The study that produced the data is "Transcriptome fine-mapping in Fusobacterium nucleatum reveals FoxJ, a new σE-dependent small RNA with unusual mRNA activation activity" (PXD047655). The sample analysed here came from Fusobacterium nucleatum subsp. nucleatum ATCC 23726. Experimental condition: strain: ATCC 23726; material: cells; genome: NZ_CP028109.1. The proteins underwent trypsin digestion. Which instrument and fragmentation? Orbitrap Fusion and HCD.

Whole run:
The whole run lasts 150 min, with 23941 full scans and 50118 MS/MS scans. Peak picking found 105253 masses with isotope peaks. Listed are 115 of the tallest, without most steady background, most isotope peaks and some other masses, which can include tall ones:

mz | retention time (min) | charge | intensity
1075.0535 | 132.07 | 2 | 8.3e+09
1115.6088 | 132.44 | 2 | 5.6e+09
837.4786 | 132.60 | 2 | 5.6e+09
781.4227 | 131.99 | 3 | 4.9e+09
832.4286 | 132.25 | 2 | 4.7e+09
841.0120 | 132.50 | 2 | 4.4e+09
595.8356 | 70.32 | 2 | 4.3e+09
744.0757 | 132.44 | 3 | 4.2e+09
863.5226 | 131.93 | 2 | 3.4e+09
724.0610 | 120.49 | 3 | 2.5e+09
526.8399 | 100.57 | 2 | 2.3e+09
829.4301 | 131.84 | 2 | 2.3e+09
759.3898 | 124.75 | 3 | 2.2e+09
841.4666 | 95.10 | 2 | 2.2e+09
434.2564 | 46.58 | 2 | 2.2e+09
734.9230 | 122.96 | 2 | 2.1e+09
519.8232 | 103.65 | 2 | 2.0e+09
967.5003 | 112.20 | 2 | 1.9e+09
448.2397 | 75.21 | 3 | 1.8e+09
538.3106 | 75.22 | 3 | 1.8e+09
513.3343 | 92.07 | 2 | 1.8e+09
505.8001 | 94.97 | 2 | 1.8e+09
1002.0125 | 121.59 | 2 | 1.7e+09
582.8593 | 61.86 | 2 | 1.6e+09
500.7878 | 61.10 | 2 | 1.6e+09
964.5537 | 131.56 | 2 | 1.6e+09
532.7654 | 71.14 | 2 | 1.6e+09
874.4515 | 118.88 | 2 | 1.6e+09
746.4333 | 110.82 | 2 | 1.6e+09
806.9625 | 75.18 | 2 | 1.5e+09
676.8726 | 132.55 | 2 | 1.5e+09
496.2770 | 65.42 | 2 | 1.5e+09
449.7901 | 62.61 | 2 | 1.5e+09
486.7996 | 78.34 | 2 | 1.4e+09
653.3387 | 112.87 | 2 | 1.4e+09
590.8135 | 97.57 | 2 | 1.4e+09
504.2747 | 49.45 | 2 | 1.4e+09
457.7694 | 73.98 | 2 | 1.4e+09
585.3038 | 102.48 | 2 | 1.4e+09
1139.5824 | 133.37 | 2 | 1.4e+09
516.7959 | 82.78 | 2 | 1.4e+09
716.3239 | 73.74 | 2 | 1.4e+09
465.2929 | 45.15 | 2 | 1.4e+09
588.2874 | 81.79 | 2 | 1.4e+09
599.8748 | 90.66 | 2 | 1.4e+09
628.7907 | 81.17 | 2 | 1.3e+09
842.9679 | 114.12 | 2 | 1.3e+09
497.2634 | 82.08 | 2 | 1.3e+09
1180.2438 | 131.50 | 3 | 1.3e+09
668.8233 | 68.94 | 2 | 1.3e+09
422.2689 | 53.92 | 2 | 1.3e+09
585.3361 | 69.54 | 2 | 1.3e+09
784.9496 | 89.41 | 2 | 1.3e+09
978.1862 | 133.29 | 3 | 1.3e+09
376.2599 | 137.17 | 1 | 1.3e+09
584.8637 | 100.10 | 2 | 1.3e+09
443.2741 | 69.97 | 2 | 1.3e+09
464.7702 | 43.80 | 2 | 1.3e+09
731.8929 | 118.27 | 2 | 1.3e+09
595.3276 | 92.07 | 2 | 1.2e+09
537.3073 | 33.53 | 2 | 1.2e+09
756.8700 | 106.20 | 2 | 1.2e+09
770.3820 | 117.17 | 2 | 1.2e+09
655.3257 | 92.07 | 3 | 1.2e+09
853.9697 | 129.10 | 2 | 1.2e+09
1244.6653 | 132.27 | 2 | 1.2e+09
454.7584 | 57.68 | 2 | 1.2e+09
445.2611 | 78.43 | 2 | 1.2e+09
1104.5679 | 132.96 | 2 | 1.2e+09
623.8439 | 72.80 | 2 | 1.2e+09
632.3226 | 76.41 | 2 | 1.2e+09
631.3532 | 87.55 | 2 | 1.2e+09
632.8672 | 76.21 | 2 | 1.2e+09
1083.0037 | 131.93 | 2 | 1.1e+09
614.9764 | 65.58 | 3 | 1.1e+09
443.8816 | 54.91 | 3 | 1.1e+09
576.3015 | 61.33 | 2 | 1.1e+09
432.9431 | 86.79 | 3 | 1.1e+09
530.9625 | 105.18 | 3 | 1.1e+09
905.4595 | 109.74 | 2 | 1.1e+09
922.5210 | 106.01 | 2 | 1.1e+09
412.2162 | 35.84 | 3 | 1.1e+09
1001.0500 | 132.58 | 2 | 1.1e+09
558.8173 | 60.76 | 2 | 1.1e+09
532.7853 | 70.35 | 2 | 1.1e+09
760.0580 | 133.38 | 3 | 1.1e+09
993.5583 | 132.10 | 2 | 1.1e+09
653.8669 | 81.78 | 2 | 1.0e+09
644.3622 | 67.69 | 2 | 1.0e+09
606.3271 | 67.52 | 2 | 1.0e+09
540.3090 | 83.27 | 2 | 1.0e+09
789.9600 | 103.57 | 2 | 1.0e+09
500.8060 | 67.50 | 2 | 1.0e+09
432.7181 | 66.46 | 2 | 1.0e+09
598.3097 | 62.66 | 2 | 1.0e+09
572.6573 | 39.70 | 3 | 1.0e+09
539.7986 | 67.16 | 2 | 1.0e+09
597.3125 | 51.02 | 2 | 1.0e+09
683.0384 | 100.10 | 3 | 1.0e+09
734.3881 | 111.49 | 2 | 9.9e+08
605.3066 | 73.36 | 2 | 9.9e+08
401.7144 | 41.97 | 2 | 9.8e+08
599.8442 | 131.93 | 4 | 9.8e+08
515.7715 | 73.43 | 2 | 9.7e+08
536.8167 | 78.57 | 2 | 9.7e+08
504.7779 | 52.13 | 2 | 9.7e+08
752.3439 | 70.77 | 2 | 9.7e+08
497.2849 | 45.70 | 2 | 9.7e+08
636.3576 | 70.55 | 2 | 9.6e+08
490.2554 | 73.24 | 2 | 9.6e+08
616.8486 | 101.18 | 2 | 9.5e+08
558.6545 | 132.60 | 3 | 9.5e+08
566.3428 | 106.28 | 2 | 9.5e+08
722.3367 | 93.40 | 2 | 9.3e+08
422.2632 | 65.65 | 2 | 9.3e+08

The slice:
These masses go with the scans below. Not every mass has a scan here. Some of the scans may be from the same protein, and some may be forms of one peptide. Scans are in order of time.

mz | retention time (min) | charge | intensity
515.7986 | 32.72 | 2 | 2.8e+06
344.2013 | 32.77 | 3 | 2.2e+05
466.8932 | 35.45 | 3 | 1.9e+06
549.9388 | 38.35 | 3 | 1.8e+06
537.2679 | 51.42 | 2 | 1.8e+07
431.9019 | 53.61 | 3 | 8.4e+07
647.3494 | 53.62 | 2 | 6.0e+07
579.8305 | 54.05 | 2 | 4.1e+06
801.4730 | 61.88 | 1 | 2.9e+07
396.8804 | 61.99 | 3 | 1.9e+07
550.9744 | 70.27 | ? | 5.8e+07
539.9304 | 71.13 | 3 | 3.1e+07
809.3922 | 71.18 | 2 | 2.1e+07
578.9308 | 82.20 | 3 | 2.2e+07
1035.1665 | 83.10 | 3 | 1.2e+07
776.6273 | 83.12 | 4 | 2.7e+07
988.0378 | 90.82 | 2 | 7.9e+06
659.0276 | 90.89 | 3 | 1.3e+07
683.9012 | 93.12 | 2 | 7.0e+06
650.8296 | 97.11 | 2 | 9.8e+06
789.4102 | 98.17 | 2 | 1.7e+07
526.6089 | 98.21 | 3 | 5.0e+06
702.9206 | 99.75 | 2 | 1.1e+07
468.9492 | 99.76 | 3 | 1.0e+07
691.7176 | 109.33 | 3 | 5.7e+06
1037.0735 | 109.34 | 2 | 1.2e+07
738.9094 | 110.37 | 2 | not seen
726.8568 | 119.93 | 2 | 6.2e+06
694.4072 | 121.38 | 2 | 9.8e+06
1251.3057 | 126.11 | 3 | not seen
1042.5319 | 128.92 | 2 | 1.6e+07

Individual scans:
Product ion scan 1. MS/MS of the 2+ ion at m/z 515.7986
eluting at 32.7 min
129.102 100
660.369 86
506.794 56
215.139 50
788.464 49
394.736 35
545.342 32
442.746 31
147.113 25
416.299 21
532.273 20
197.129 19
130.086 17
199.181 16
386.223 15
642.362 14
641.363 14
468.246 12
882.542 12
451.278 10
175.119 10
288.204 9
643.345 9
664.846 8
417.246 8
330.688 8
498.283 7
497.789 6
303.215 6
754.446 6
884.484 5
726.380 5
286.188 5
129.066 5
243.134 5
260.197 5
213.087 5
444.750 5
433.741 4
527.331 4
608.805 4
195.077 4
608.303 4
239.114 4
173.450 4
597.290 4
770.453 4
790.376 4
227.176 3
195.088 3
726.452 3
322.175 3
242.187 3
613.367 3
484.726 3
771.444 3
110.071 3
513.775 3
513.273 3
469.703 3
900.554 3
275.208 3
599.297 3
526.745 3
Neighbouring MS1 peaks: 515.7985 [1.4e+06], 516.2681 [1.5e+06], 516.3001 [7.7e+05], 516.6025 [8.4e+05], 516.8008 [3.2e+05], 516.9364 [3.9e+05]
Labelled peaks: 147.113 [y1 +K] | 303.215 [y2 +R] | 416.299 [y3 +L] | 545.342 [y4 +E] | 660.369 [y5 +D] | 330.688 [y5^2+] | 788.464 [y6 +K] | 394.736 [y6^2+] | 451.278 [y7^2+ +I] | 243.134 [b2 +EI] | 884.484 [b7] | 442.746 [b7^2+] | 129.102 [y1-H2O] | 130.086 [y1-NH3] | 286.188 [y2-NH3] | 527.331 [y4-H2O] | 642.362 [y5-H2O] | 643.345 [y5-NH3] | 322.175 [y5-NH3^2+] | 770.453 [y6-H2O] | 771.444 [y6-NH3] | 386.223 [y6-NH3^2+] | 468.246 [b4-H2O] | 597.290 [b5-H2O] | 433.741 [b7-H2O^2+] | 215.139 [a2] | 506.794 [precursor-H2O^2+] | 242.187 [internal IK]
Shortlist:
1) EIKDELRK	99%
Source protein: N-acetylmuramoyl-L-alanine amidase (amiD, D5RC64)

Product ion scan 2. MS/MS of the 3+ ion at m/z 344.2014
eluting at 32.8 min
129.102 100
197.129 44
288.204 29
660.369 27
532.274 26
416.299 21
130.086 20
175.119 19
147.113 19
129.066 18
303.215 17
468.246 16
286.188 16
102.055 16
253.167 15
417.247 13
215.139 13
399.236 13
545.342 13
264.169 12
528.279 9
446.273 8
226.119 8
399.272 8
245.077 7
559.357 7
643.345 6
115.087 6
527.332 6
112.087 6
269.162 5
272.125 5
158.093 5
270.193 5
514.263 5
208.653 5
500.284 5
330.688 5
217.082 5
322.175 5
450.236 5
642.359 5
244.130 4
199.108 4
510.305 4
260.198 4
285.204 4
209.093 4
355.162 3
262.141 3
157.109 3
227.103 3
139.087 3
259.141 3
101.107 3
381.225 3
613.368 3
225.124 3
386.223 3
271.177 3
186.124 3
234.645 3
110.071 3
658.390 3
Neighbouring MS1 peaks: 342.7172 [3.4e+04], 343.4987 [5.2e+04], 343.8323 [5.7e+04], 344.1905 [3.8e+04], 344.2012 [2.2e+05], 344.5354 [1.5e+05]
Same neutral mass as scan 1, in a different charge state and at about the same time. The peaks in common include scan 1's y1, y2, y3, y4, y5 and y5^2+.
Labelled peaks: 147.113 [y1 +K] | 303.215 [y2 +R] | 416.299 [y3 +L] | 208.653 [y3^2+] | 545.342 [y4 +E] | 660.369 [y5 +D] | 330.688 [y5^2+] | 129.102 [y1-H2O] | 130.086 [y1-NH3] | 285.204 [y2-H2O] | 286.188 [y2-NH3] | 399.272 [y3-NH3] | 527.332 [y4-H2O] | 264.169 [y4-H2O^2+] | 642.359 [y5-H2O] | 643.345 [y5-NH3] | 322.175 [y5-NH3^2+] | 386.223 [y6-NH3^2+] | 225.124 [b2-H2O] | 468.246 [b4-H2O] | 102.055 [a1] | 215.139 [a2] | 381.225 [internal ELR-H2O] | 399.236 [internal ELR] | 514.263 [internal DELR] | 101.107 [imm. K] | 112.087 [imm. R-NH3]
Shortlist:
1) EIKDELRK	99%
Source protein: N-acetylmuramoyl-L-alanine amidase (amiD, D5RC64)

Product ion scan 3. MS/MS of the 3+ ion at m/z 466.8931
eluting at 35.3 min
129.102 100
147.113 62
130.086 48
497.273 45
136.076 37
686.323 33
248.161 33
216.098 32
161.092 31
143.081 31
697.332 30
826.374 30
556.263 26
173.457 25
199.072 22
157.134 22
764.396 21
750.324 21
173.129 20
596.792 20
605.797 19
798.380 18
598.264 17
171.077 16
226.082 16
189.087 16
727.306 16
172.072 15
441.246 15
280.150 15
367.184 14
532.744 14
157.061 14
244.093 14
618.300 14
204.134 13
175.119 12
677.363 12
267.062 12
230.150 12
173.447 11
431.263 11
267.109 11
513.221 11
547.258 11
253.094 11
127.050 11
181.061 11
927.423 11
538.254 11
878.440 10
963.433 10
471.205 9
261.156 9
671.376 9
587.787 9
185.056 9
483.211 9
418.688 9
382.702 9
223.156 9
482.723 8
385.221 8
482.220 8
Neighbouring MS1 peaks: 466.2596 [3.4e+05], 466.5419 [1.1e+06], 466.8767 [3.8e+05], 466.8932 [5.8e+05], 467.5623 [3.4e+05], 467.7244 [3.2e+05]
Labelled peaks: 147.113 [y1 +K] | 248.161 [y2 +T] | 385.221 [y3 +H] | 556.263 [y8^2+] | 605.797 [y9^2+ +V] | 189.087 [b2 +ST] | 129.102 [y1-H2O] | 130.086 [y1-NH3] | 230.150 [y2-H2O] | 547.258 [y8-H2O^2+] | 596.792 [y9-H2O^2+] | 171.077 [b2-H2O] | 161.092 [a2] | 598.264 [internal YRYD] | 136.076 [imm. Y]
Shortlist:
1) STVYRYDEHTK	85%
Source protein: Ribosomal RNA small subunit methyltransferase I (rsmI, D5RD52)

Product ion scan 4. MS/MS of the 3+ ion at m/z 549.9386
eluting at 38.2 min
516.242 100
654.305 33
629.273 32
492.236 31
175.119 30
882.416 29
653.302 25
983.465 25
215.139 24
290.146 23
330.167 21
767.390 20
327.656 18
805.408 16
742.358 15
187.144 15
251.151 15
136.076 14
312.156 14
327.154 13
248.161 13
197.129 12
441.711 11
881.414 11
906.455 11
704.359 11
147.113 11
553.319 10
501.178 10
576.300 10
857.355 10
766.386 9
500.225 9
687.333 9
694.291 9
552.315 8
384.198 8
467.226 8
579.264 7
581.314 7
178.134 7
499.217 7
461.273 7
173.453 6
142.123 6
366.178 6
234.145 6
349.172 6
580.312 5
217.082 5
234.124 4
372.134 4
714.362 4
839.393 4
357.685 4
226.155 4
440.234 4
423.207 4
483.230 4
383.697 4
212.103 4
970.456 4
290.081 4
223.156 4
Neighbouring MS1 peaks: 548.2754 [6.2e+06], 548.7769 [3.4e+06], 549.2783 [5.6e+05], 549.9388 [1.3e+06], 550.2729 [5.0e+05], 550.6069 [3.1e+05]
Labelled peaks: 147.113 [y1 +K] | 248.161 [y2 +T] | 461.273 [y4 +NV] | 576.300 [y5 +D] | 704.359 [y6 +Q] | 805.408 [y7 +T] | 906.455 [y8 +T] | 226.155 [b2 +KP] | 500.225 [b4 +NC[+57.0215]] | 629.273 [b5 +E] | 742.358 [b6 +I] | 687.333 [y6-NH3] | 714.362 [a6]
Shortlist:
1) KPNC[+57.0215]EITTQDNVTK	99%
Source protein: Metallo-beta-lactamase domain protein (HMPREF0397_1576, D5REE1)

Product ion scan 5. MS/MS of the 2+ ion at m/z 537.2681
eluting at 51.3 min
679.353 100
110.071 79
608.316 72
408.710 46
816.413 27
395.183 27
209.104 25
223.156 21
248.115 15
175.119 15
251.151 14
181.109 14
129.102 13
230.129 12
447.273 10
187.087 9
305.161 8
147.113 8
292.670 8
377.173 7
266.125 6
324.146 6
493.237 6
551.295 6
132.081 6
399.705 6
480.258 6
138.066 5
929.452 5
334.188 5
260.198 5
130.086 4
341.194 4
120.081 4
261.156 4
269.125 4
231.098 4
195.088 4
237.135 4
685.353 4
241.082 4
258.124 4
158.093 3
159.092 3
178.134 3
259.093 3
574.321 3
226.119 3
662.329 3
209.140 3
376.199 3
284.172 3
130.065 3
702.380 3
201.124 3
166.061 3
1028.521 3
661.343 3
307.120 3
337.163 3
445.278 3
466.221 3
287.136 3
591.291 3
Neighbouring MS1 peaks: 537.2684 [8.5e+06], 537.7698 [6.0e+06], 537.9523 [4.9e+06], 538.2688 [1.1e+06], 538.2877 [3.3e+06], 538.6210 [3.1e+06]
Labelled peaks: 175.119 [y1 +R] | 480.258 [y4 +SAF] | 551.295 [y5 +A] | 608.316 [y6 +G] | 679.353 [y7 +A] | 816.413 [y8 +H] | 408.710 [y8^2+] | 258.124 [b2 +AW] | 395.183 [b3 +H] | 466.221 [b4 +A] | 158.093 [y1-NH3] | 305.161 [y2-NH3] | 376.199 [y3-NH3] | 591.291 [y6-NH3] | 661.343 [y7-H2O] | 662.329 [y7-NH3] | 399.705 [y8-H2O^2+] | 493.237 [y9-NH3^2+] | 377.173 [b3-H2O] | 230.129 [a2] | 181.109 [internal HA-CO] | 209.104 [internal HA] | 266.125 [internal HAG] | 287.136 [internal AGAS] | 324.146 [internal WH] | 337.163 [internal HAGA] | 110.071 [imm. H] | 120.081 [imm. F] | 159.092 [imm. W]
Shortlist:
1) AWHAGASAFR	99%
Source protein: N-acetylmuramoyl-L-alanine amidase (amiD, D5RC64)

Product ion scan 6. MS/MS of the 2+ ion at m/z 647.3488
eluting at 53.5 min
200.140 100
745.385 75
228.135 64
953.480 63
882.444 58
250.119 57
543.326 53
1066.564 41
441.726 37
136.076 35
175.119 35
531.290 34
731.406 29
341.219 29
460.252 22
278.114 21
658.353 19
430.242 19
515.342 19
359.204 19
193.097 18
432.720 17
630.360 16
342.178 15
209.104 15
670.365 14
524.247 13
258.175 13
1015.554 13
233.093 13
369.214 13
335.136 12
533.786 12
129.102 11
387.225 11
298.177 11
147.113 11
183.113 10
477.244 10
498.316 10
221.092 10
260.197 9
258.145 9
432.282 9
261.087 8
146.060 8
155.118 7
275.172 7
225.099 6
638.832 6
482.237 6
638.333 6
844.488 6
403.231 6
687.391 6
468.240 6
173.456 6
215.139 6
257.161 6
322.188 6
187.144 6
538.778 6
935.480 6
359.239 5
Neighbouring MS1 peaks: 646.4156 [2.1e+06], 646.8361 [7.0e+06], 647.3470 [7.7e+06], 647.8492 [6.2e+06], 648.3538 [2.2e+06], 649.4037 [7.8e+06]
Labelled peaks: 175.119 [y1 +R] | 359.204 [y3 +PS] | 430.242 [y4 +A] | 543.326 [y5 +I] | 658.353 [y6 +D] | 745.385 [y7 +S] | 882.444 [y8 +H] | 441.726 [y8^2+] | 953.480 [y9 +A] | 477.244 [y9^2+] | 1066.564 [y10 +L] | 533.786 [y10^2+] | 228.135 [b2 +NI] | 341.219 [b3 +L] | 342.178 [y3-NH3] | 432.720 [y8-H2O^2+] | 468.240 [y9-H2O^2+] | 200.140 [a2] | 638.832 [precursor-NH3^2+] | 209.104 [internal AH] | 225.099 [internal HS] | 322.188 [internal LAH] | 369.214 [internal IAPS]
Shortlist:
1) NILAHSDIAPSR	99%
Source protein: N-acetylmuramoyl-L-alanine amidase (amiD, D5RC64)
Probable co-eluting peptide: NYGNITVAGGAQK, charge 2, m/z 646.83; its peaks: 147.113 [y1] | 275.172 [y2] | 278.114 [b2] | 335.136 [b3] | 403.231 [y4] | 460.252 [y5] | 531.290 [y6] | 630.360 [y7] | 731.406 [y8] | 844.488 [y9] | 1015.554 [y11]

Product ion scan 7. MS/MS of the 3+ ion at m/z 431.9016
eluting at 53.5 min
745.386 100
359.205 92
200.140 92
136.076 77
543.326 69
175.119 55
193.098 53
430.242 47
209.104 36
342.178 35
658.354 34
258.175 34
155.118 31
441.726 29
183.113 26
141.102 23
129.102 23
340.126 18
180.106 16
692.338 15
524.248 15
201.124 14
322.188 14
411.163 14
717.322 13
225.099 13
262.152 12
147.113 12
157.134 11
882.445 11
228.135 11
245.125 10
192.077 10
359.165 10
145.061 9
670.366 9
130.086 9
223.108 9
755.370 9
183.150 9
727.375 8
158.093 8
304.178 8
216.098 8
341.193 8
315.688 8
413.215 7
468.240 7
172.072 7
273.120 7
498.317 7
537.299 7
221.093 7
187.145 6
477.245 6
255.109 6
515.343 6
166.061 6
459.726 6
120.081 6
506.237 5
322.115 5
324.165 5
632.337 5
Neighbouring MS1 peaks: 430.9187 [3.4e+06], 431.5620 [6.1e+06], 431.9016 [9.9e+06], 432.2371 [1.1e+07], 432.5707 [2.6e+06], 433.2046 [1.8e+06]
Same neutral mass as scan 6, in a different charge state and at about the same time. Recurring here: that scan's y3, y4, y5, y6, y7, y8, y8^2+ and y9^2+.
Labelled peaks: 175.119 [y1 +R] | 262.152 [y2 +S] | 359.205 [y3 +P] | 180.106 [y3^2+] | 430.242 [y4 +A] | 543.326 [y5 +I] | 658.354 [y6 +D] | 745.386 [y7 +S] | 882.445 [y8 +H] | 441.726 [y8^2+] | 477.245 [y9^2+ +A] | 228.135 [b2 +NI] | 158.093 [y1-NH3] | 245.125 [y2-NH3] | 341.193 [y3-H2O] | 342.178 [y3-NH3] | 413.215 [y4-NH3] | 727.375 [y7-H2O] | 468.240 [y9-H2O^2+] | 200.140 [a2] | 209.104 [internal AH] | 225.099 [internal HS] | 322.115 [internal HSD-H2O] | 322.188 [internal LAH] | 340.126 [internal HSD] | 411.163 [internal AHSD]
Shortlist:
1) NILAHSDIAPSR	99%
Source protein: N-acetylmuramoyl-L-alanine amidase (amiD, D5RC64)

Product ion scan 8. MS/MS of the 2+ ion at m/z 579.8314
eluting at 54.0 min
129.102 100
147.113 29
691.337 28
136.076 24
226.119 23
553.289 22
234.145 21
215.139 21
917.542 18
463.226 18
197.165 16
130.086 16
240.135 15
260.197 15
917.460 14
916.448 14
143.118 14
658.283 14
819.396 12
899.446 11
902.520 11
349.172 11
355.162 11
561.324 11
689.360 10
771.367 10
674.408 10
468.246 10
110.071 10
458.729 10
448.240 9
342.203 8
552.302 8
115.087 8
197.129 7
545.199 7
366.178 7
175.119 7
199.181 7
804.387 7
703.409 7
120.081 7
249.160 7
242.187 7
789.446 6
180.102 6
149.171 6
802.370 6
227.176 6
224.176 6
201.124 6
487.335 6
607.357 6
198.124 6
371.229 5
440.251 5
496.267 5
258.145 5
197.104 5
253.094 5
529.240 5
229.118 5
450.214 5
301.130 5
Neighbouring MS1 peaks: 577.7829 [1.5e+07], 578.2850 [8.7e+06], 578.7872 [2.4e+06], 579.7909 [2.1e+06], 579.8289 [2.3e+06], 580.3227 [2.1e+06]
Labelled peaks: 147.113 [y1 +K] | 260.197 [y2 +I] | 552.302 [y4 +YE] | 689.360 [y5 +H] | 804.387 [y6 +D] | 917.460 [y7 +L] | 242.187 [b2 +KL] | 607.357 [b5 +LDH] | 899.446 [b7 +YE] | 129.102 [y1-H2O] | 130.086 [y1-NH3] | 371.229 [y3-H2O] | 224.176 [b2-H2O] | 342.203 [internal LLD] | 366.178 [internal LDH] | 529.240 [internal LDHY] | 545.199 [internal DHYE] | 110.071 [imm. H] | 136.076 [imm. Y]
Shortlist:
1) KLLDHYEIK	99%
Source protein: Ribosomal RNA small subunit methyltransferase I (rsmI, D5RD52)

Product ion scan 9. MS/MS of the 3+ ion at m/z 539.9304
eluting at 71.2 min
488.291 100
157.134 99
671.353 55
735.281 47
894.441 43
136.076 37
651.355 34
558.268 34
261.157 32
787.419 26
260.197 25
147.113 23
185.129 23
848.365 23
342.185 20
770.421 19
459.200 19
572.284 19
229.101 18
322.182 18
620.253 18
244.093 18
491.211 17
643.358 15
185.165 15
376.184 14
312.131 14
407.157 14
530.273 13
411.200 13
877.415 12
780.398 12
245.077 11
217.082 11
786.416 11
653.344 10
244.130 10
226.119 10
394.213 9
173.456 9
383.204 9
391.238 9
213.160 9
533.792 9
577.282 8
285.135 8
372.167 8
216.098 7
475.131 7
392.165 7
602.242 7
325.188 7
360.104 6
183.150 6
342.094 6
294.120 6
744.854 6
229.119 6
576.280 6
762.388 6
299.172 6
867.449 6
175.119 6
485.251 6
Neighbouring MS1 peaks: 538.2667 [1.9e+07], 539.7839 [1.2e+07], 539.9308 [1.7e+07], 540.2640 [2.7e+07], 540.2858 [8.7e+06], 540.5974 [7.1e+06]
Labelled peaks: 147.113 [y1 +K] | 261.157 [y2 +N] | 376.184 [y3 +D] | 491.211 [y4 +D] | 620.253 [y5 +E] | 735.281 [y6 +D] | 848.365 [y7 +L] | 411.200 [b4] | 558.268 [b5 +F] | 671.353 [b6 +L] | 770.421 [b7 +V] | 244.130 [y2-NH3] | 602.242 [y5-H2O] | 653.344 [b6-H2O] | 383.204 [a4] | 530.273 [a5] | 643.358 [a6] | 294.120 [internal SSH-H2O] | 312.131 [internal SSH] | 342.094 [internal DED-H2O] | 360.104 [internal DED] | 372.167 [internal SHF] | 459.200 [internal SSHF] | 475.131 [internal DEDD] | 485.251 [internal SHFL]
Shortlist:
1) VSSHFLVLDEDDNK	99%
Source protein: N-acetylmuramoyl-L-alanine amidase (amiD, D5RC64)

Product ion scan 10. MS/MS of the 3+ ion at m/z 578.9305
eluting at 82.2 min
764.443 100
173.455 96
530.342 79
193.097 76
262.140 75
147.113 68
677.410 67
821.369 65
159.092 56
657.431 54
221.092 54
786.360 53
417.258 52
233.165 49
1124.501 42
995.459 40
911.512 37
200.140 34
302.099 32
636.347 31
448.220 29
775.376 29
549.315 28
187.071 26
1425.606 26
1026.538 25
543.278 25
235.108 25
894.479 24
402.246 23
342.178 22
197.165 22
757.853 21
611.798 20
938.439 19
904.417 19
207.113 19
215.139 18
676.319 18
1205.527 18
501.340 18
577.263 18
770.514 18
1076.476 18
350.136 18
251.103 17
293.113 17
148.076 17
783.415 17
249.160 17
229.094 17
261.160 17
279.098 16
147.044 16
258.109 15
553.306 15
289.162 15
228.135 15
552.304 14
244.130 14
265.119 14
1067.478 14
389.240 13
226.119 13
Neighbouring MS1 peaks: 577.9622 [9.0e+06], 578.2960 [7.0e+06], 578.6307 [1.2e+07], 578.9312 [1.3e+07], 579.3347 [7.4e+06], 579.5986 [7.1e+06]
Labelled peaks: 147.113 [y1 +K] | 262.140 [y2 +D] | 448.220 [y3 +W] | 577.263 [y4 +E] | 995.459 [y7 +RFD] | 611.798 [y9^2+ +IN] | 676.319 [y10^2+ +E] | 757.853 [y11^2+ +Y] | 786.360 [y12^2+ +G] | 221.092 [b2 +YG] | 244.130 [y2-H2O] | 193.097 [a2] | 350.136 [internal GYE] | 159.092 [imm. W]
Shortlist:
1) YGYEINRFDEWDK	99%
Source protein: N-acetylmuramoyl-L-alanine amidase (amiD, D5RC64)
Probable co-eluting peptide: KIGEDYDFSFLNRK, charge 3, m/z 577.96; its peaks: 417.258 [y3] | 530.342 [y4] | 543.278 [b5] | 677.410 [y5] | 764.443 [y6] | 821.369 [b7] | 911.512 [y7] | 1026.538 [y8]

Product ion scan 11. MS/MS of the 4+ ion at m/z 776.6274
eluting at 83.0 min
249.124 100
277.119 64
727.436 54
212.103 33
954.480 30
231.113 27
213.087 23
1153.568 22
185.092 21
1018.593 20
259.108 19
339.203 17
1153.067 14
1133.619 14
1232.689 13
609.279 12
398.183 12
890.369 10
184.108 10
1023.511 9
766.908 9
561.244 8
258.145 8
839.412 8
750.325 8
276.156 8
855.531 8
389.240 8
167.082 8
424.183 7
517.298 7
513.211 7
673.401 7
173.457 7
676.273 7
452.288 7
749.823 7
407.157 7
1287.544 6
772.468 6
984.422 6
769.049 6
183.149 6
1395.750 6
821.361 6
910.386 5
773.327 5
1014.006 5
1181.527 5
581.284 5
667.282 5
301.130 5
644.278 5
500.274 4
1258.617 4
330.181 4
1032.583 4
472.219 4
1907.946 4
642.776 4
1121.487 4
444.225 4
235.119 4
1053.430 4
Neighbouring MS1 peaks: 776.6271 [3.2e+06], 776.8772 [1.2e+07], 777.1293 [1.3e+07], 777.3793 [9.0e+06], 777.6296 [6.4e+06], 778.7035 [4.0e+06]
Labelled peaks: 276.156 [y2 +EK] | 389.240 [y3 +I] | 517.298 [y4 +Q] | 727.436 [y6 +PI] | 855.531 [y7 +K] | 1018.593 [y8 +Y] | 1133.619 [y9 +D] | 1232.689 [y10 +V] | 1395.750 [y11 +Y] | 766.908 [y12^2+ +H] | 1907.946 [y15 +PYD] | 954.480 [y15^2+] | 1153.067 [y18^2+ +PYH] | 769.049 [y18^3+] | 1258.617 [y20^2+ +PN] | 839.412 [y20^3+] | 277.119 [b2 +EF] | 750.325 [b18^3+] | 258.145 [y2-H2O] | 500.274 [y4-NH3] | 1014.006 [y16-H2O^2+] | 259.108 [b2-H2O] | 249.124 [a2] | 184.108 [internal PN-CO] | 185.092 [internal PD-CO] | 212.103 [internal PN] | 213.087 [internal PD] | 235.119 [internal HP] | 301.130 [internal YH] | 339.203 [internal PIQ] | 398.183 [internal PYH] | 424.183 [internal PDPN] | 452.288 [internal PIQI] | 472.219 [internal PNPY] | 513.211 [internal HPYD] | 561.244 [internal YHPY] | 609.279 [internal PNPYH] | 676.273 [internal PYDHY] | 773.327 [internal PYHPYD] | 1153.568 [y18^2+ M+1]
Shortlist:
1) EFVPDPNPYHPYDHYVDYKPIQIEK	99%
Source protein: N-acetylmuramoyl-L-alanine amidase (amiD, D5RC64)

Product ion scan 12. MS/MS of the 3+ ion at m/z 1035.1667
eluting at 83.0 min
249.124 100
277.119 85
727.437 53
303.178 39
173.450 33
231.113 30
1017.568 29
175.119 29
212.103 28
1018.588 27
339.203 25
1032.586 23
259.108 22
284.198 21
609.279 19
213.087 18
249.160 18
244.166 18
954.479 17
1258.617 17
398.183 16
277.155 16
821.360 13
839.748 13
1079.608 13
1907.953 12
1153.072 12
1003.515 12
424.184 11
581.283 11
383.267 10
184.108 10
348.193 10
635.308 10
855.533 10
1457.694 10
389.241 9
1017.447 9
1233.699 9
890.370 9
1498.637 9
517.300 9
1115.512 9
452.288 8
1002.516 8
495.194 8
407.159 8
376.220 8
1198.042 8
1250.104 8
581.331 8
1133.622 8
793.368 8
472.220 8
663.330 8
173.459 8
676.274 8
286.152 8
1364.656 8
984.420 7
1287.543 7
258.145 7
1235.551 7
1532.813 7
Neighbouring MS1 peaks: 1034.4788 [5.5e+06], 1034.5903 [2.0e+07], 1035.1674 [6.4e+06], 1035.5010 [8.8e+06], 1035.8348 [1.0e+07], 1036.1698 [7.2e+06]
The same neutral mass as scan 11, in a different charge state and at about the same time. Shared peaks include that scan's y6, y7, y8, y9, y15, y15^2+, y18^2+ and y20^2+.
Labelled peaks: 389.241 [y3 +IEK] | 517.300 [y4 +Q] | 727.437 [y6 +PI] | 855.533 [y7 +K] | 1018.588 [y8 +Y] | 1133.622 [y9 +D] | 1532.813 [y12 +HYV] | 1907.953 [y15 +PYD] | 954.479 [y15^2+] | 1153.072 [y18^2+ +PYH] | 1258.617 [y20^2+ +PN] | 1364.656 [y22^2+ +PD] | 277.119 [b2 +EF] | 258.145 [y2-H2O] | 1250.104 [y20-NH3^2+] | 259.108 [b2-H2O] | 249.124 [a2] | 348.193 [a3] | 339.203 [internal PIQ] | 398.183 [internal PYH] | 424.184 [internal PDPN] | 452.288 [internal PIQI] | 472.220 [internal PNPY] | 581.331 [internal PIQIE] | 609.279 [internal PNPYH] | 676.274 [internal PYDHY]
Shortlist:
1) EFVPDPNPYHPYDHYVDYKPIQIEK	99%
Source protein: N-acetylmuramoyl-L-alanine amidase (amiD, D5RC64)

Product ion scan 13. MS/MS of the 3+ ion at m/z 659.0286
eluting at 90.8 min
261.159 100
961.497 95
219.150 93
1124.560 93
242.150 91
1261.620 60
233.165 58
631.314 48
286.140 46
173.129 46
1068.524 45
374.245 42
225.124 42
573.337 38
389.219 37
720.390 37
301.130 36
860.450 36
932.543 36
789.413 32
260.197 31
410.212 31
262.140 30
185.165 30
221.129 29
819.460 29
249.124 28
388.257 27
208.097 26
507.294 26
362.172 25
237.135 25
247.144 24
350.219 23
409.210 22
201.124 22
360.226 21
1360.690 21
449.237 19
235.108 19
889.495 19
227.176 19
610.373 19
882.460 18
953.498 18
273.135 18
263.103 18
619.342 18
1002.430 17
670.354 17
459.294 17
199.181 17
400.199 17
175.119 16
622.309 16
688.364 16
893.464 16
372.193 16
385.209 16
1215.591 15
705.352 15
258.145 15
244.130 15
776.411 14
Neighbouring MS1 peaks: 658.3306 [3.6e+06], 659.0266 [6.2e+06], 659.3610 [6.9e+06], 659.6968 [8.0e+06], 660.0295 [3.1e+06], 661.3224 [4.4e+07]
Labelled peaks: 260.197 [y2 +IK] | 388.257 [y4 +GA] | 459.294 [y5 +A] | 573.337 [y6 +N] | 688.364 [y7 +D] | 789.413 [y8 +T] | 860.450 [y9 +A] | 961.497 [y10 +T] | 1124.560 [y11 +Y] | 1261.620 [y12 +H] | 631.314 [y12^2+] | 1360.690 [y13 +V] | 242.150 [b2 +IQ] | 389.219 [b3 +F] | 670.354 [y7-H2O] | 622.309 [y12-H2O^2+] | 225.124 [b2-NH3] | 372.193 [b3-NH3] | 350.219 [internal IVH] | 374.245 [internal FII] | 400.199 [internal VHY]
Shortlist:
1) IQFIIVHYTATDNAGAIK	99%
Source protein: N-acetylmuramoyl-L-alanine amidase (amiD, D5RC64)

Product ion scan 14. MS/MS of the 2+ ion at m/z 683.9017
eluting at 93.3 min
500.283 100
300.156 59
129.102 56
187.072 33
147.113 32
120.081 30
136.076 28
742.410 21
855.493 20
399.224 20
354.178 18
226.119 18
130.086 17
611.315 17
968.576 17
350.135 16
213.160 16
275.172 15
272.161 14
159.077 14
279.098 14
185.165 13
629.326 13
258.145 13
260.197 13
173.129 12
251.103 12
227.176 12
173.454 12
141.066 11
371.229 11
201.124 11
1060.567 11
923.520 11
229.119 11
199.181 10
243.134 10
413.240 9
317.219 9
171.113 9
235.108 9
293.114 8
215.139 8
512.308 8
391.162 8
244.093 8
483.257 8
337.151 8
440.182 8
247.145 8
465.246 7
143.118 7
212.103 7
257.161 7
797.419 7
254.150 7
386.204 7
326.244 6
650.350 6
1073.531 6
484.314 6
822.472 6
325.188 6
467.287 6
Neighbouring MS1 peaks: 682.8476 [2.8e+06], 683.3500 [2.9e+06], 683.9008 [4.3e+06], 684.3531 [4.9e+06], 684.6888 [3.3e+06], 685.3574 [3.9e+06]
Labelled peaks: 147.113 [y1 +K] | 275.172 [y2 +Q] | 500.283 [y4 +PQ] | 629.326 [y5 +E] | 742.410 [y6 +I] | 855.493 [y7 +L] | 968.576 [y8 +L] | 187.072 [b2 +GE] | 300.156 [b3 +I] | 399.224 [b4 +V] | 512.308 [b5 +L] | 129.102 [y1-H2O] | 130.086 [y1-NH3] | 257.161 [y2-H2O] | 258.145 [y2-NH3] | 386.204 [y3-NH3] | 483.257 [y4-NH3] | 611.315 [y5-H2O] | 159.077 [a2] | 272.161 [a3] | 371.229 [a4] | 484.314 [a5] | 185.165 [internal IV-CO] | 199.181 [internal LL-CO] | 213.160 [internal IV] | 215.139 [internal EI-CO] | 226.119 [internal PQ] | 227.176 [internal LL] | 243.134 [internal EI] | 326.244 [internal IVL] | 354.178 [internal PQQ]
Shortlist:
1) GEIVLLIEPQQK	99%
Source protein: Ribosomal RNA small subunit methyltransferase I (rsmI, D5RD52)

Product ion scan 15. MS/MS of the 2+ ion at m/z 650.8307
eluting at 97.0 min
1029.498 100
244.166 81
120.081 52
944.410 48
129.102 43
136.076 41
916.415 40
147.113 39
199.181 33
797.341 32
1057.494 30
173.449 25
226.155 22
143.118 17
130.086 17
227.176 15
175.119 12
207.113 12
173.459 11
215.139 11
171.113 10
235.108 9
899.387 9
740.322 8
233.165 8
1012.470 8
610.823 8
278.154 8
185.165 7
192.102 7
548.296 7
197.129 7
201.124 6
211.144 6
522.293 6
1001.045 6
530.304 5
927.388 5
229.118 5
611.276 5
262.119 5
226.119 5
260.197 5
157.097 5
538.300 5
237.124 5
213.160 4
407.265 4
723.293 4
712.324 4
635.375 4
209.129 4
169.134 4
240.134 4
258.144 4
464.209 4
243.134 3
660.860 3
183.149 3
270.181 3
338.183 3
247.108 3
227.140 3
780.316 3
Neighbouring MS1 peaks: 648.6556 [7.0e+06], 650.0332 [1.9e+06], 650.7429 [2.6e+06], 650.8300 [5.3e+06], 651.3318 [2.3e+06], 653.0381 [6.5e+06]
Labelled peaks: 147.113 [y1 +K] | 244.166 [y2 +P] | 464.209 [b3 +RFC[+57.0215]] | 611.276 [b4 +F] | 740.322 [b5 +E] | 797.341 [b6 +G] | 944.410 [b7 +F] | 1057.494 [b8 +L] | 129.102 [y1-H2O] | 130.086 [y1-NH3] | 226.155 [y2-H2O] | 227.140 [y2-NH3] | 723.293 [b5-NH3] | 780.316 [b6-NH3] | 927.388 [b7-NH3] | 712.324 [a5] | 916.415 [a7] | 1029.498 [a8] | 120.081 [imm. F]
Shortlist:
1) RFC[+57.0215]FEGFLPK	99%
Source protein: Ribosomal RNA small subunit methyltransferase I (rsmI, D5RD52)

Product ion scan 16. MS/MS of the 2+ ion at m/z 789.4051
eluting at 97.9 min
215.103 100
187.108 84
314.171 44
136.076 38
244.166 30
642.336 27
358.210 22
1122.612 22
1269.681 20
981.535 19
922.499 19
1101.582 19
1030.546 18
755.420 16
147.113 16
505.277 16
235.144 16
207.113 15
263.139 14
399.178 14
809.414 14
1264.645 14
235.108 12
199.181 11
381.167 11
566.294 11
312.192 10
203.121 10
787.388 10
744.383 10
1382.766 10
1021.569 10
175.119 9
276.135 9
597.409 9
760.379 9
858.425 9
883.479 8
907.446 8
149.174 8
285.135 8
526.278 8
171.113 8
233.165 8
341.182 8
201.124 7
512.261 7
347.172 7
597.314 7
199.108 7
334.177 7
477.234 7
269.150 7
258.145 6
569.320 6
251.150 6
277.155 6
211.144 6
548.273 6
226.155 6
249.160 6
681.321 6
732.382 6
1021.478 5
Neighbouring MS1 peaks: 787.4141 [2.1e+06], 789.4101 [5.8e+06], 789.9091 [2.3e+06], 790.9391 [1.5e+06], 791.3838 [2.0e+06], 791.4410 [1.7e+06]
Labelled peaks: 147.113 [y1 +K] | 244.166 [y2 +P] | 358.210 [y3 +N] | 505.277 [y4 +F] | 642.336 [y5 +H] | 755.420 [y6 +L] | 883.479 [y7 +Q] | 1030.546 [y8 +F] | 1101.582 [y9 +A] | 1264.645 [y10 +Y] | 215.103 [b2 +DV] | 314.171 [b3 +V] | 477.234 [b4 +Y] | 548.273 [b5 +A] | 226.155 [y2-H2O] | 341.182 [y3-NH3] | 187.108 [a2] | 207.113 [internal YA-CO] | 235.108 [internal YA] | 235.144 [internal VY-CO] | 251.150 [internal LH] | 263.139 [internal VY] | 276.135 [internal FQ] | 285.135 [internal HF] | 334.177 [internal VYA] | 347.172 [internal AFQ] | 399.178 [internal HFN] | 512.261 [internal LHFN] | 526.278 [internal FQLH] | 136.076 [imm. Y]
Shortlist:
1) DVVYAFQLHFNPK	90%
Source protein: N-acetylmuramoyl-L-alanine amidase (amiD, D5RC64)

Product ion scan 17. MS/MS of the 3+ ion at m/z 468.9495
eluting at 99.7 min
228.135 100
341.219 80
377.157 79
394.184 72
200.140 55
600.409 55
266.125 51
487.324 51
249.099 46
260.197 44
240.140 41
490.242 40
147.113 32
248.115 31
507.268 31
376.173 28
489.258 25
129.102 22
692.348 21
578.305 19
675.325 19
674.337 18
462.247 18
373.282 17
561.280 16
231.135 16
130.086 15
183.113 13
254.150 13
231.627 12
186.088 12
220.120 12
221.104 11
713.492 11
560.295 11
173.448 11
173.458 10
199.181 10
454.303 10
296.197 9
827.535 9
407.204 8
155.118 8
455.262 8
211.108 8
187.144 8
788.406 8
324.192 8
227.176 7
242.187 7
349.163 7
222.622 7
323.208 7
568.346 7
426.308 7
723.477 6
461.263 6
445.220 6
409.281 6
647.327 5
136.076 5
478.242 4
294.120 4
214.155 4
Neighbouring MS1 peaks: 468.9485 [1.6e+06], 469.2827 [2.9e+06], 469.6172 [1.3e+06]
Labelled peaks: 147.113 [y1 +K] | 260.197 [y2 +L] | 373.282 [y3 +L] | 187.144 [y3^2+] | 487.324 [y4 +N] | 600.409 [y5 +I] | 713.492 [y6 +I] | 827.535 [y7 +N] | 266.125 [b2 +QH] | 394.184 [b3 +Q] | 507.268 [b4 +I] | 578.305 [b5 +A] | 692.348 [b6 +N] | 129.102 [y1-H2O] | 130.086 [y1-NH3] | 242.187 [y2-H2O] | 248.115 [b2-H2O] | 249.099 [b2-NH3] | 376.173 [b3-H2O] | 377.157 [b3-NH3] | 489.258 [b4-H2O] | 490.242 [b4-NH3] | 560.295 [b5-H2O] | 561.280 [b5-NH3] | 674.337 [b6-H2O] | 675.325 [b6-NH3] | 788.406 [b7-NH3] | 186.088 [internal AN] | 199.181 [internal II-CO] | 200.140 [internal NI-CO] | 227.176 [internal II] | 228.135 [internal NI] | 341.219 [internal NII] | 454.303 [internal IINL] | 455.262 [internal NIIN]
Shortlist:
1) QHQIANIINLLK	99%
Source protein: Ribosomal RNA small subunit methyltransferase I (rsmI, D5RD52)

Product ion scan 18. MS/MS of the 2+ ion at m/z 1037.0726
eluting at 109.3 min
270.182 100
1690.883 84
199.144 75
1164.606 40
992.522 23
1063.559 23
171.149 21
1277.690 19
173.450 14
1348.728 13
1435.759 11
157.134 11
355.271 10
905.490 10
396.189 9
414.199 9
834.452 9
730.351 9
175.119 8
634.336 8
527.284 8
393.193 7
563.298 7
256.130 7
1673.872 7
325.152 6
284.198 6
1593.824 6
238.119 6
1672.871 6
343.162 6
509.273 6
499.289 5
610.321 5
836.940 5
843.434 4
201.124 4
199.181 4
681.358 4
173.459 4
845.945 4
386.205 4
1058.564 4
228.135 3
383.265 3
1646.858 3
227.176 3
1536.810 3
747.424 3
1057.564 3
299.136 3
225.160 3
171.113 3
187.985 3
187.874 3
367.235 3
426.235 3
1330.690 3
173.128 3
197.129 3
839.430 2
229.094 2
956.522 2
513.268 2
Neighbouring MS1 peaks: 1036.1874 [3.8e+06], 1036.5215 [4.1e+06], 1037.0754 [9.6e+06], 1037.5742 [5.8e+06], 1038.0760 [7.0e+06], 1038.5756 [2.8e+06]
Labelled peaks: 175.119 [y1 +R] | 393.193 [y3 +SM] | 563.298 [y5 +GI] | 634.336 [y6 +A] | 747.424 [y7 +I] | 834.452 [y8 +S] | 905.490 [y9 +A] | 992.522 [y10 +S] | 1063.559 [y11 +A] | 1164.606 [y12 +T] | 1277.690 [y13 +L] | 1348.728 [y14 +A] | 1435.759 [y15 +S] | 1536.810 [y16 +T] | 1593.824 [y17 +G] | 1690.883 [y18 +P] | 845.945 [y18^2+] | 199.144 [b2 +VV] | 270.182 [b3 +A] | 383.265 [b4 +I] | 1672.871 [y18-H2O] | 836.940 [y18-H2O^2+] | 171.149 [a2] | 355.271 [a4] | 171.113 [internal VA] | 173.128 [internal SI-CO] | 201.124 [internal SI] | 238.119 [internal PGT-H2O] | 256.130 [internal PGT] | 284.198 [internal VAI] | 343.162 [internal PGTS] | 414.199 [internal PGTSA] | 527.284 [internal PGTSAL] | 1673.872 [y18-H2O M+1]
Shortlist:
1) VVAIPGTSALTASASIAGISMR	99%
Source protein: Ribosomal RNA small subunit methyltransferase I (rsmI, D5RD52)

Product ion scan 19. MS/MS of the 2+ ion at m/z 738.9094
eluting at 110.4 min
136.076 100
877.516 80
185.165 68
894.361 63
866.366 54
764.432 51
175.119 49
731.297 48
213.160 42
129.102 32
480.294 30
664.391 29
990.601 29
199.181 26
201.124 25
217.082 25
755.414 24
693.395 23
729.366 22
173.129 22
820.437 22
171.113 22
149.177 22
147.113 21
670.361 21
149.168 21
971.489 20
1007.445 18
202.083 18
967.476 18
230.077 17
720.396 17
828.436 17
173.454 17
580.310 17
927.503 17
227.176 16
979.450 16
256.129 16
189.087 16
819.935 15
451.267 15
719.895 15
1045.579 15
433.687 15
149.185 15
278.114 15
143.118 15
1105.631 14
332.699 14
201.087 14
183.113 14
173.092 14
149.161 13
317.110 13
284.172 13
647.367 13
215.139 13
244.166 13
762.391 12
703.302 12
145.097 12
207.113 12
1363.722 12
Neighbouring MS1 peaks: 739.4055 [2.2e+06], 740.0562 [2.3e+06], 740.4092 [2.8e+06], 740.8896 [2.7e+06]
Labelled peaks: 175.119 [y1 +R] | 451.267 [y3 +YL] | 580.310 [y4 +E] | 693.395 [y5 +L] | 764.432 [y6 +A] | 877.516 [y7 +L] | 990.601 [y8 +I] | 1105.631 [y9 +D] | 1363.722 [y12 +GSN] | 171.113 [b2 +LG] | 143.118 [a2] | 317.110 [internal SND] | 136.076 [imm. Y]
Shortlist:
1) LGSNDILALEYLR	99%
Source protein: tRNA(Met) cytidine acetate ligase (tmcAL, Q8RFG6)

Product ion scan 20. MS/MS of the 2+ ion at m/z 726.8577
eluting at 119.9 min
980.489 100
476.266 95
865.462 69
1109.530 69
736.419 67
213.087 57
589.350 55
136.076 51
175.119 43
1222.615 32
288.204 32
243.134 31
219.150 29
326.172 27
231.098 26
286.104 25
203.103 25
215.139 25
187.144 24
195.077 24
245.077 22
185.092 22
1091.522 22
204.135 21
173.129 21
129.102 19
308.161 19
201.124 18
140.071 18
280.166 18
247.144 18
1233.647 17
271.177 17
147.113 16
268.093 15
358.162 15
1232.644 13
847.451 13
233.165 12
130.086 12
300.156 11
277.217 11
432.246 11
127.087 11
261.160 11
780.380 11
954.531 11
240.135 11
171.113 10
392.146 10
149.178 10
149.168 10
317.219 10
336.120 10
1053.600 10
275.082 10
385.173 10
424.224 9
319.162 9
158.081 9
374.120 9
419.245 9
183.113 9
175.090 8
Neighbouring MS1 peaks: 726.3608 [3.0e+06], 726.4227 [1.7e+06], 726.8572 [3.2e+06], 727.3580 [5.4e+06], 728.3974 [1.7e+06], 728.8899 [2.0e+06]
Labelled peaks: 175.119 [y1 +R] | 288.204 [y2 +I] | 419.245 [y3 +M] | 476.266 [y4 +G] | 589.350 [y5 +I] | 736.419 [y6 +F] | 865.462 [y7 +E] | 980.489 [y8 +D] | 1109.530 [y9 +E] | 1222.615 [y10 +L] | 231.098 [b2 +ET] | 271.177 [y2-NH3] | 847.451 [y7-H2O] | 424.224 [y7-H2O^2+] | 1091.522 [y9-H2O] | 213.087 [b2-H2O] | 326.172 [b3-H2O] | 203.103 [a2] | 171.113 [internal IG] | 187.144 [internal TL-CO] | 215.139 [internal TL] | 233.165 [internal FI-CO] | 243.134 [internal LE] | 245.077 [internal ED] | 261.160 [internal FI] | 358.162 [internal LED] | 374.120 [internal EDE] | 392.146 [internal DEF]
Shortlist:
1) ETLEDEFIGMIR	99%
Source protein: Metallo-beta-lactamase domain protein (HMPREF0397_1576, D5REE1)

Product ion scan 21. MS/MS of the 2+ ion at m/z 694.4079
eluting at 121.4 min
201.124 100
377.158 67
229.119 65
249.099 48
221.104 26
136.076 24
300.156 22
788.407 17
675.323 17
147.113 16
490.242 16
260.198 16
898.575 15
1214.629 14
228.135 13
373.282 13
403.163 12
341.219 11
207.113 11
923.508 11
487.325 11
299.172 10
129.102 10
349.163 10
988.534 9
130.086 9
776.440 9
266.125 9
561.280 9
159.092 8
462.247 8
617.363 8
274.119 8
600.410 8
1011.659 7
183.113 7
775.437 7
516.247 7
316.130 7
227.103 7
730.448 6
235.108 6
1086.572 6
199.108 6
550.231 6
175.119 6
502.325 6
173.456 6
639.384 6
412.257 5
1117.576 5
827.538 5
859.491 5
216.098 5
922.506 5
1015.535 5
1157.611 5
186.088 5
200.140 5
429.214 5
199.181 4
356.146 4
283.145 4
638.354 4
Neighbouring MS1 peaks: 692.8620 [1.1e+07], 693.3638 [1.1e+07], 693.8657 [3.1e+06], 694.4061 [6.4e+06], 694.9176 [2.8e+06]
Against scan 17, this peptide measures about 17.03 Da lighter. Shared peaks include that scan's y1, y2, y3, y4, y5 and y7. Moved by the same mass: that scan's b2 to 249.099, b3 to 377.158, b4 to 490.242, b5 to 561.280, b6 to 675.323.
Labelled peaks: 147.113 [y1 +K] | 260.198 [y2 +L] | 373.282 [y3 +L] | 487.325 [y4 +N] | 600.410 [y5 +I] | 827.538 [y7 +NI] | 898.575 [y8 +A] | 1011.659 [y9 +I] | 249.099 [b2 +[-17.0265]-QH] | 377.158 [b3 +Q] | 490.242 [b4 +I] | 561.280 [b5 +A] | 675.323 [b6 +N] | 788.407 [b7 +I] | 1015.535 [b9 +IN] | 129.102 [y1-H2O] | 130.086 [y1-NH3] | 221.104 [a2] | 349.163 [a3] | 462.247 [a4] | 299.172 [internal IAN] | 341.219 [internal NII] | 412.257 [internal IANI]
Shortlist:
1) [-17.0265]-QHQIANIINLLK	99%
Source protein: Ribosomal RNA small subunit methyltransferase I (rsmI, D5RD52)
Probable co-eluting peptide: EVVTNILVPEEELTEIVR, charge 3, m/z 694.72; its peaks: 175.119 [y1] | 229.119 [b2] | 617.363 [y5] | 730.448 [y6] | 859.491 [y7] | 988.534 [y8] | 1117.576 [y9] | 1214.629 [y10]

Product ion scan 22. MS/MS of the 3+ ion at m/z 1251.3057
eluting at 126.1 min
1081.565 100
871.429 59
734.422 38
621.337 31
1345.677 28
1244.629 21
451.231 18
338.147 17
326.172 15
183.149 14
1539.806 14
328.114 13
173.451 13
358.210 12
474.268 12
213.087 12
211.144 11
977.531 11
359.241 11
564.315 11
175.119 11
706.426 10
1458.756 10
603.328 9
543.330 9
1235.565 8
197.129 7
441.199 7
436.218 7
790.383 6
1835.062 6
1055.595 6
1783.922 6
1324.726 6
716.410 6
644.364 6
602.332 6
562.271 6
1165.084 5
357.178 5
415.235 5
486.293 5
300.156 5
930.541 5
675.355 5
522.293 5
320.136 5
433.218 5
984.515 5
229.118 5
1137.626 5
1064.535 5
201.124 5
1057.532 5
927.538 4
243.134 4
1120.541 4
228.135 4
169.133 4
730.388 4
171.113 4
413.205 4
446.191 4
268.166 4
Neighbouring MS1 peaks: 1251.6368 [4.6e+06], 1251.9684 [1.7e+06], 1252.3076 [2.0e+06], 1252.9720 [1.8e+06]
Labelled peaks: no assignments
Shortlist: unidentified

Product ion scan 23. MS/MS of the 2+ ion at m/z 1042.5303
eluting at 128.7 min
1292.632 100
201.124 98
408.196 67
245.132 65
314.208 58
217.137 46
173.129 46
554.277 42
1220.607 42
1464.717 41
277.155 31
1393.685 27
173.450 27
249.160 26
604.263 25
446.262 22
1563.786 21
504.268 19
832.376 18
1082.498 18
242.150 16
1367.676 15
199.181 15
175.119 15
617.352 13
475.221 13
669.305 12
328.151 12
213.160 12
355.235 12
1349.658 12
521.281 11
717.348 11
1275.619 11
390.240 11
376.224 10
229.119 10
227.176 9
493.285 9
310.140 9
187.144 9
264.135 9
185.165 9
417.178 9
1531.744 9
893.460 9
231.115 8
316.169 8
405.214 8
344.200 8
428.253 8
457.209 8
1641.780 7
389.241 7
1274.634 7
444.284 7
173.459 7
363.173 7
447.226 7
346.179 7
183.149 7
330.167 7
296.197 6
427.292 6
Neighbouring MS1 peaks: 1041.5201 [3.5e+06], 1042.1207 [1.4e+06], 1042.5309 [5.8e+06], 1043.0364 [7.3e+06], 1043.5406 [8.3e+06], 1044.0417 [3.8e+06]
Labelled peaks: 175.119 [y1 +R] | 554.277 [y4 +MTF] | 669.305 [y5 +D] | 1082.498 [y9] | 1292.632 [y11 +PI] | 1393.685 [y12 +T] | 1464.717 [y13 +A] | 1563.786 [y14 +V] | 245.132 [b2 +ML] | 408.196 [b3 +Y] | 521.281 [b4 +I] | 1274.634 [y11-H2O] | 1275.619 [y11-NH3] | 217.137 [a2] | 493.285 [a4] | 376.224 [internal YIV] | 390.240 [internal LYI]
Shortlist:
1) MLYIVATPIGNLEDMTFR	99%
Source protein: Ribosomal RNA small subunit methyltransferase I (rsmI, D5RD52)
Probable co-eluting peptide: TVLIQYFPTEFEIDLEK, charge 2, m/z 1043.04; its peaks: 201.124 [b2] | 314.208 [b3] | 389.241 [y3] | 427.292 [b4] | 504.268 [y4] | 617.352 [y5] | 893.460 [y7] | 1220.607 [y10] | 1367.676 [y11]

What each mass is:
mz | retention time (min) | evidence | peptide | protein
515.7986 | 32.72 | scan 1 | EIKDELRK | amiD
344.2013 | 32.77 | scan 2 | EIKDELRK | amiD
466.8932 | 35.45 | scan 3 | STVYRYDEHTK | rsmI
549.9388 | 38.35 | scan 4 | KPNC[+57.0215]EITTQDNVTK | Metallo-beta-lactamase domain protein (D5REE1)
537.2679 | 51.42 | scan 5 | AWHAGASAFR | amiD
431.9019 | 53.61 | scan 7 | NILAHSDIAPSR | amiD
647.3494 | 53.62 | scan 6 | NILAHSDIAPSR | amiD
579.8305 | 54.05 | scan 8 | KLLDHYEIK | rsmI
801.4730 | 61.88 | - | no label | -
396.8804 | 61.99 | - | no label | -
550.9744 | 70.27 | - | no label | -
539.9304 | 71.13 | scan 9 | VSSHFLVLDEDDNK | amiD
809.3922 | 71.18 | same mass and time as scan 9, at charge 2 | VSSHFLVLDEDDNK | amiD
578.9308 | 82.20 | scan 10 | YGYEINRFDEWDK | amiD
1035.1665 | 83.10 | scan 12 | EFVPDPNPYHPYDHYVDYKPIQIEK | amiD
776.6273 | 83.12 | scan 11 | EFVPDPNPYHPYDHYVDYKPIQIEK | amiD
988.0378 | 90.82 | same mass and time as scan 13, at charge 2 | IQFIIVHYTATDNAGAIK | amiD
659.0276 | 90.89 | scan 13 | IQFIIVHYTATDNAGAIK | amiD
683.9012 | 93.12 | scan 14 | GEIVLLIEPQQK | rsmI
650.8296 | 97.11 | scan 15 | RFC[+57.0215]FEGFLPK | rsmI
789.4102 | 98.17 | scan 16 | DVVYAFQLHFNPK | amiD
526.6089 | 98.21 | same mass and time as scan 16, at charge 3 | DVVYAFQLHFNPK | amiD
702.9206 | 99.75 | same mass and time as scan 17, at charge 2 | QHQIANIINLLK | rsmI
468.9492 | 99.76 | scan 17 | QHQIANIINLLK | rsmI
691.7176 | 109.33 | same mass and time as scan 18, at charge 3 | VVAIPGTSALTASASIAGISMR | rsmI
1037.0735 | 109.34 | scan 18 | VVAIPGTSALTASASIAGISMR | rsmI
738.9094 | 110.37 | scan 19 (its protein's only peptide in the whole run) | LGSNDILALEYLR | tmcAL (rests on one peptide)
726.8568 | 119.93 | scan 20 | ETLEDEFIGMIR | Metallo-beta-lactamase domain protein (D5REE1)
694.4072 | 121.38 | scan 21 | [-17.0265]-QHQIANIINLLK | rsmI
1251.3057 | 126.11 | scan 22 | no label | -
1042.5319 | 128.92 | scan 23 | MLYIVATPIGNLEDMTFR | rsmI

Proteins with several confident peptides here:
- Scans 1, 2, 5, 6, 7, 9, 10, 11, 12, 13 and 16: 8 peptides of N-acetylmuramoyl-L-alanine amidase (amiD, D5RC64). These scans cover residues 66-83, 90-103, 114-123, 145-169, 187-198, 242-262 and 266-278 of its 301 residues.
- Scans 3, 8, 14, 15, 17, 18, 21 and 23: 7 peptides of Ribosomal RNA small subunit methyltransferase I (rsmI, D5RD52). These scans cover residues 1-18, 39-70, 104-135 and 211-222 of its 235 residues.
- Scans 4 and 20: 2 peptides of Metallo-beta-lactamase domain protein (HMPREF0397_1576, D5REE1). These scans cover residues 229-254 of its 260 residues.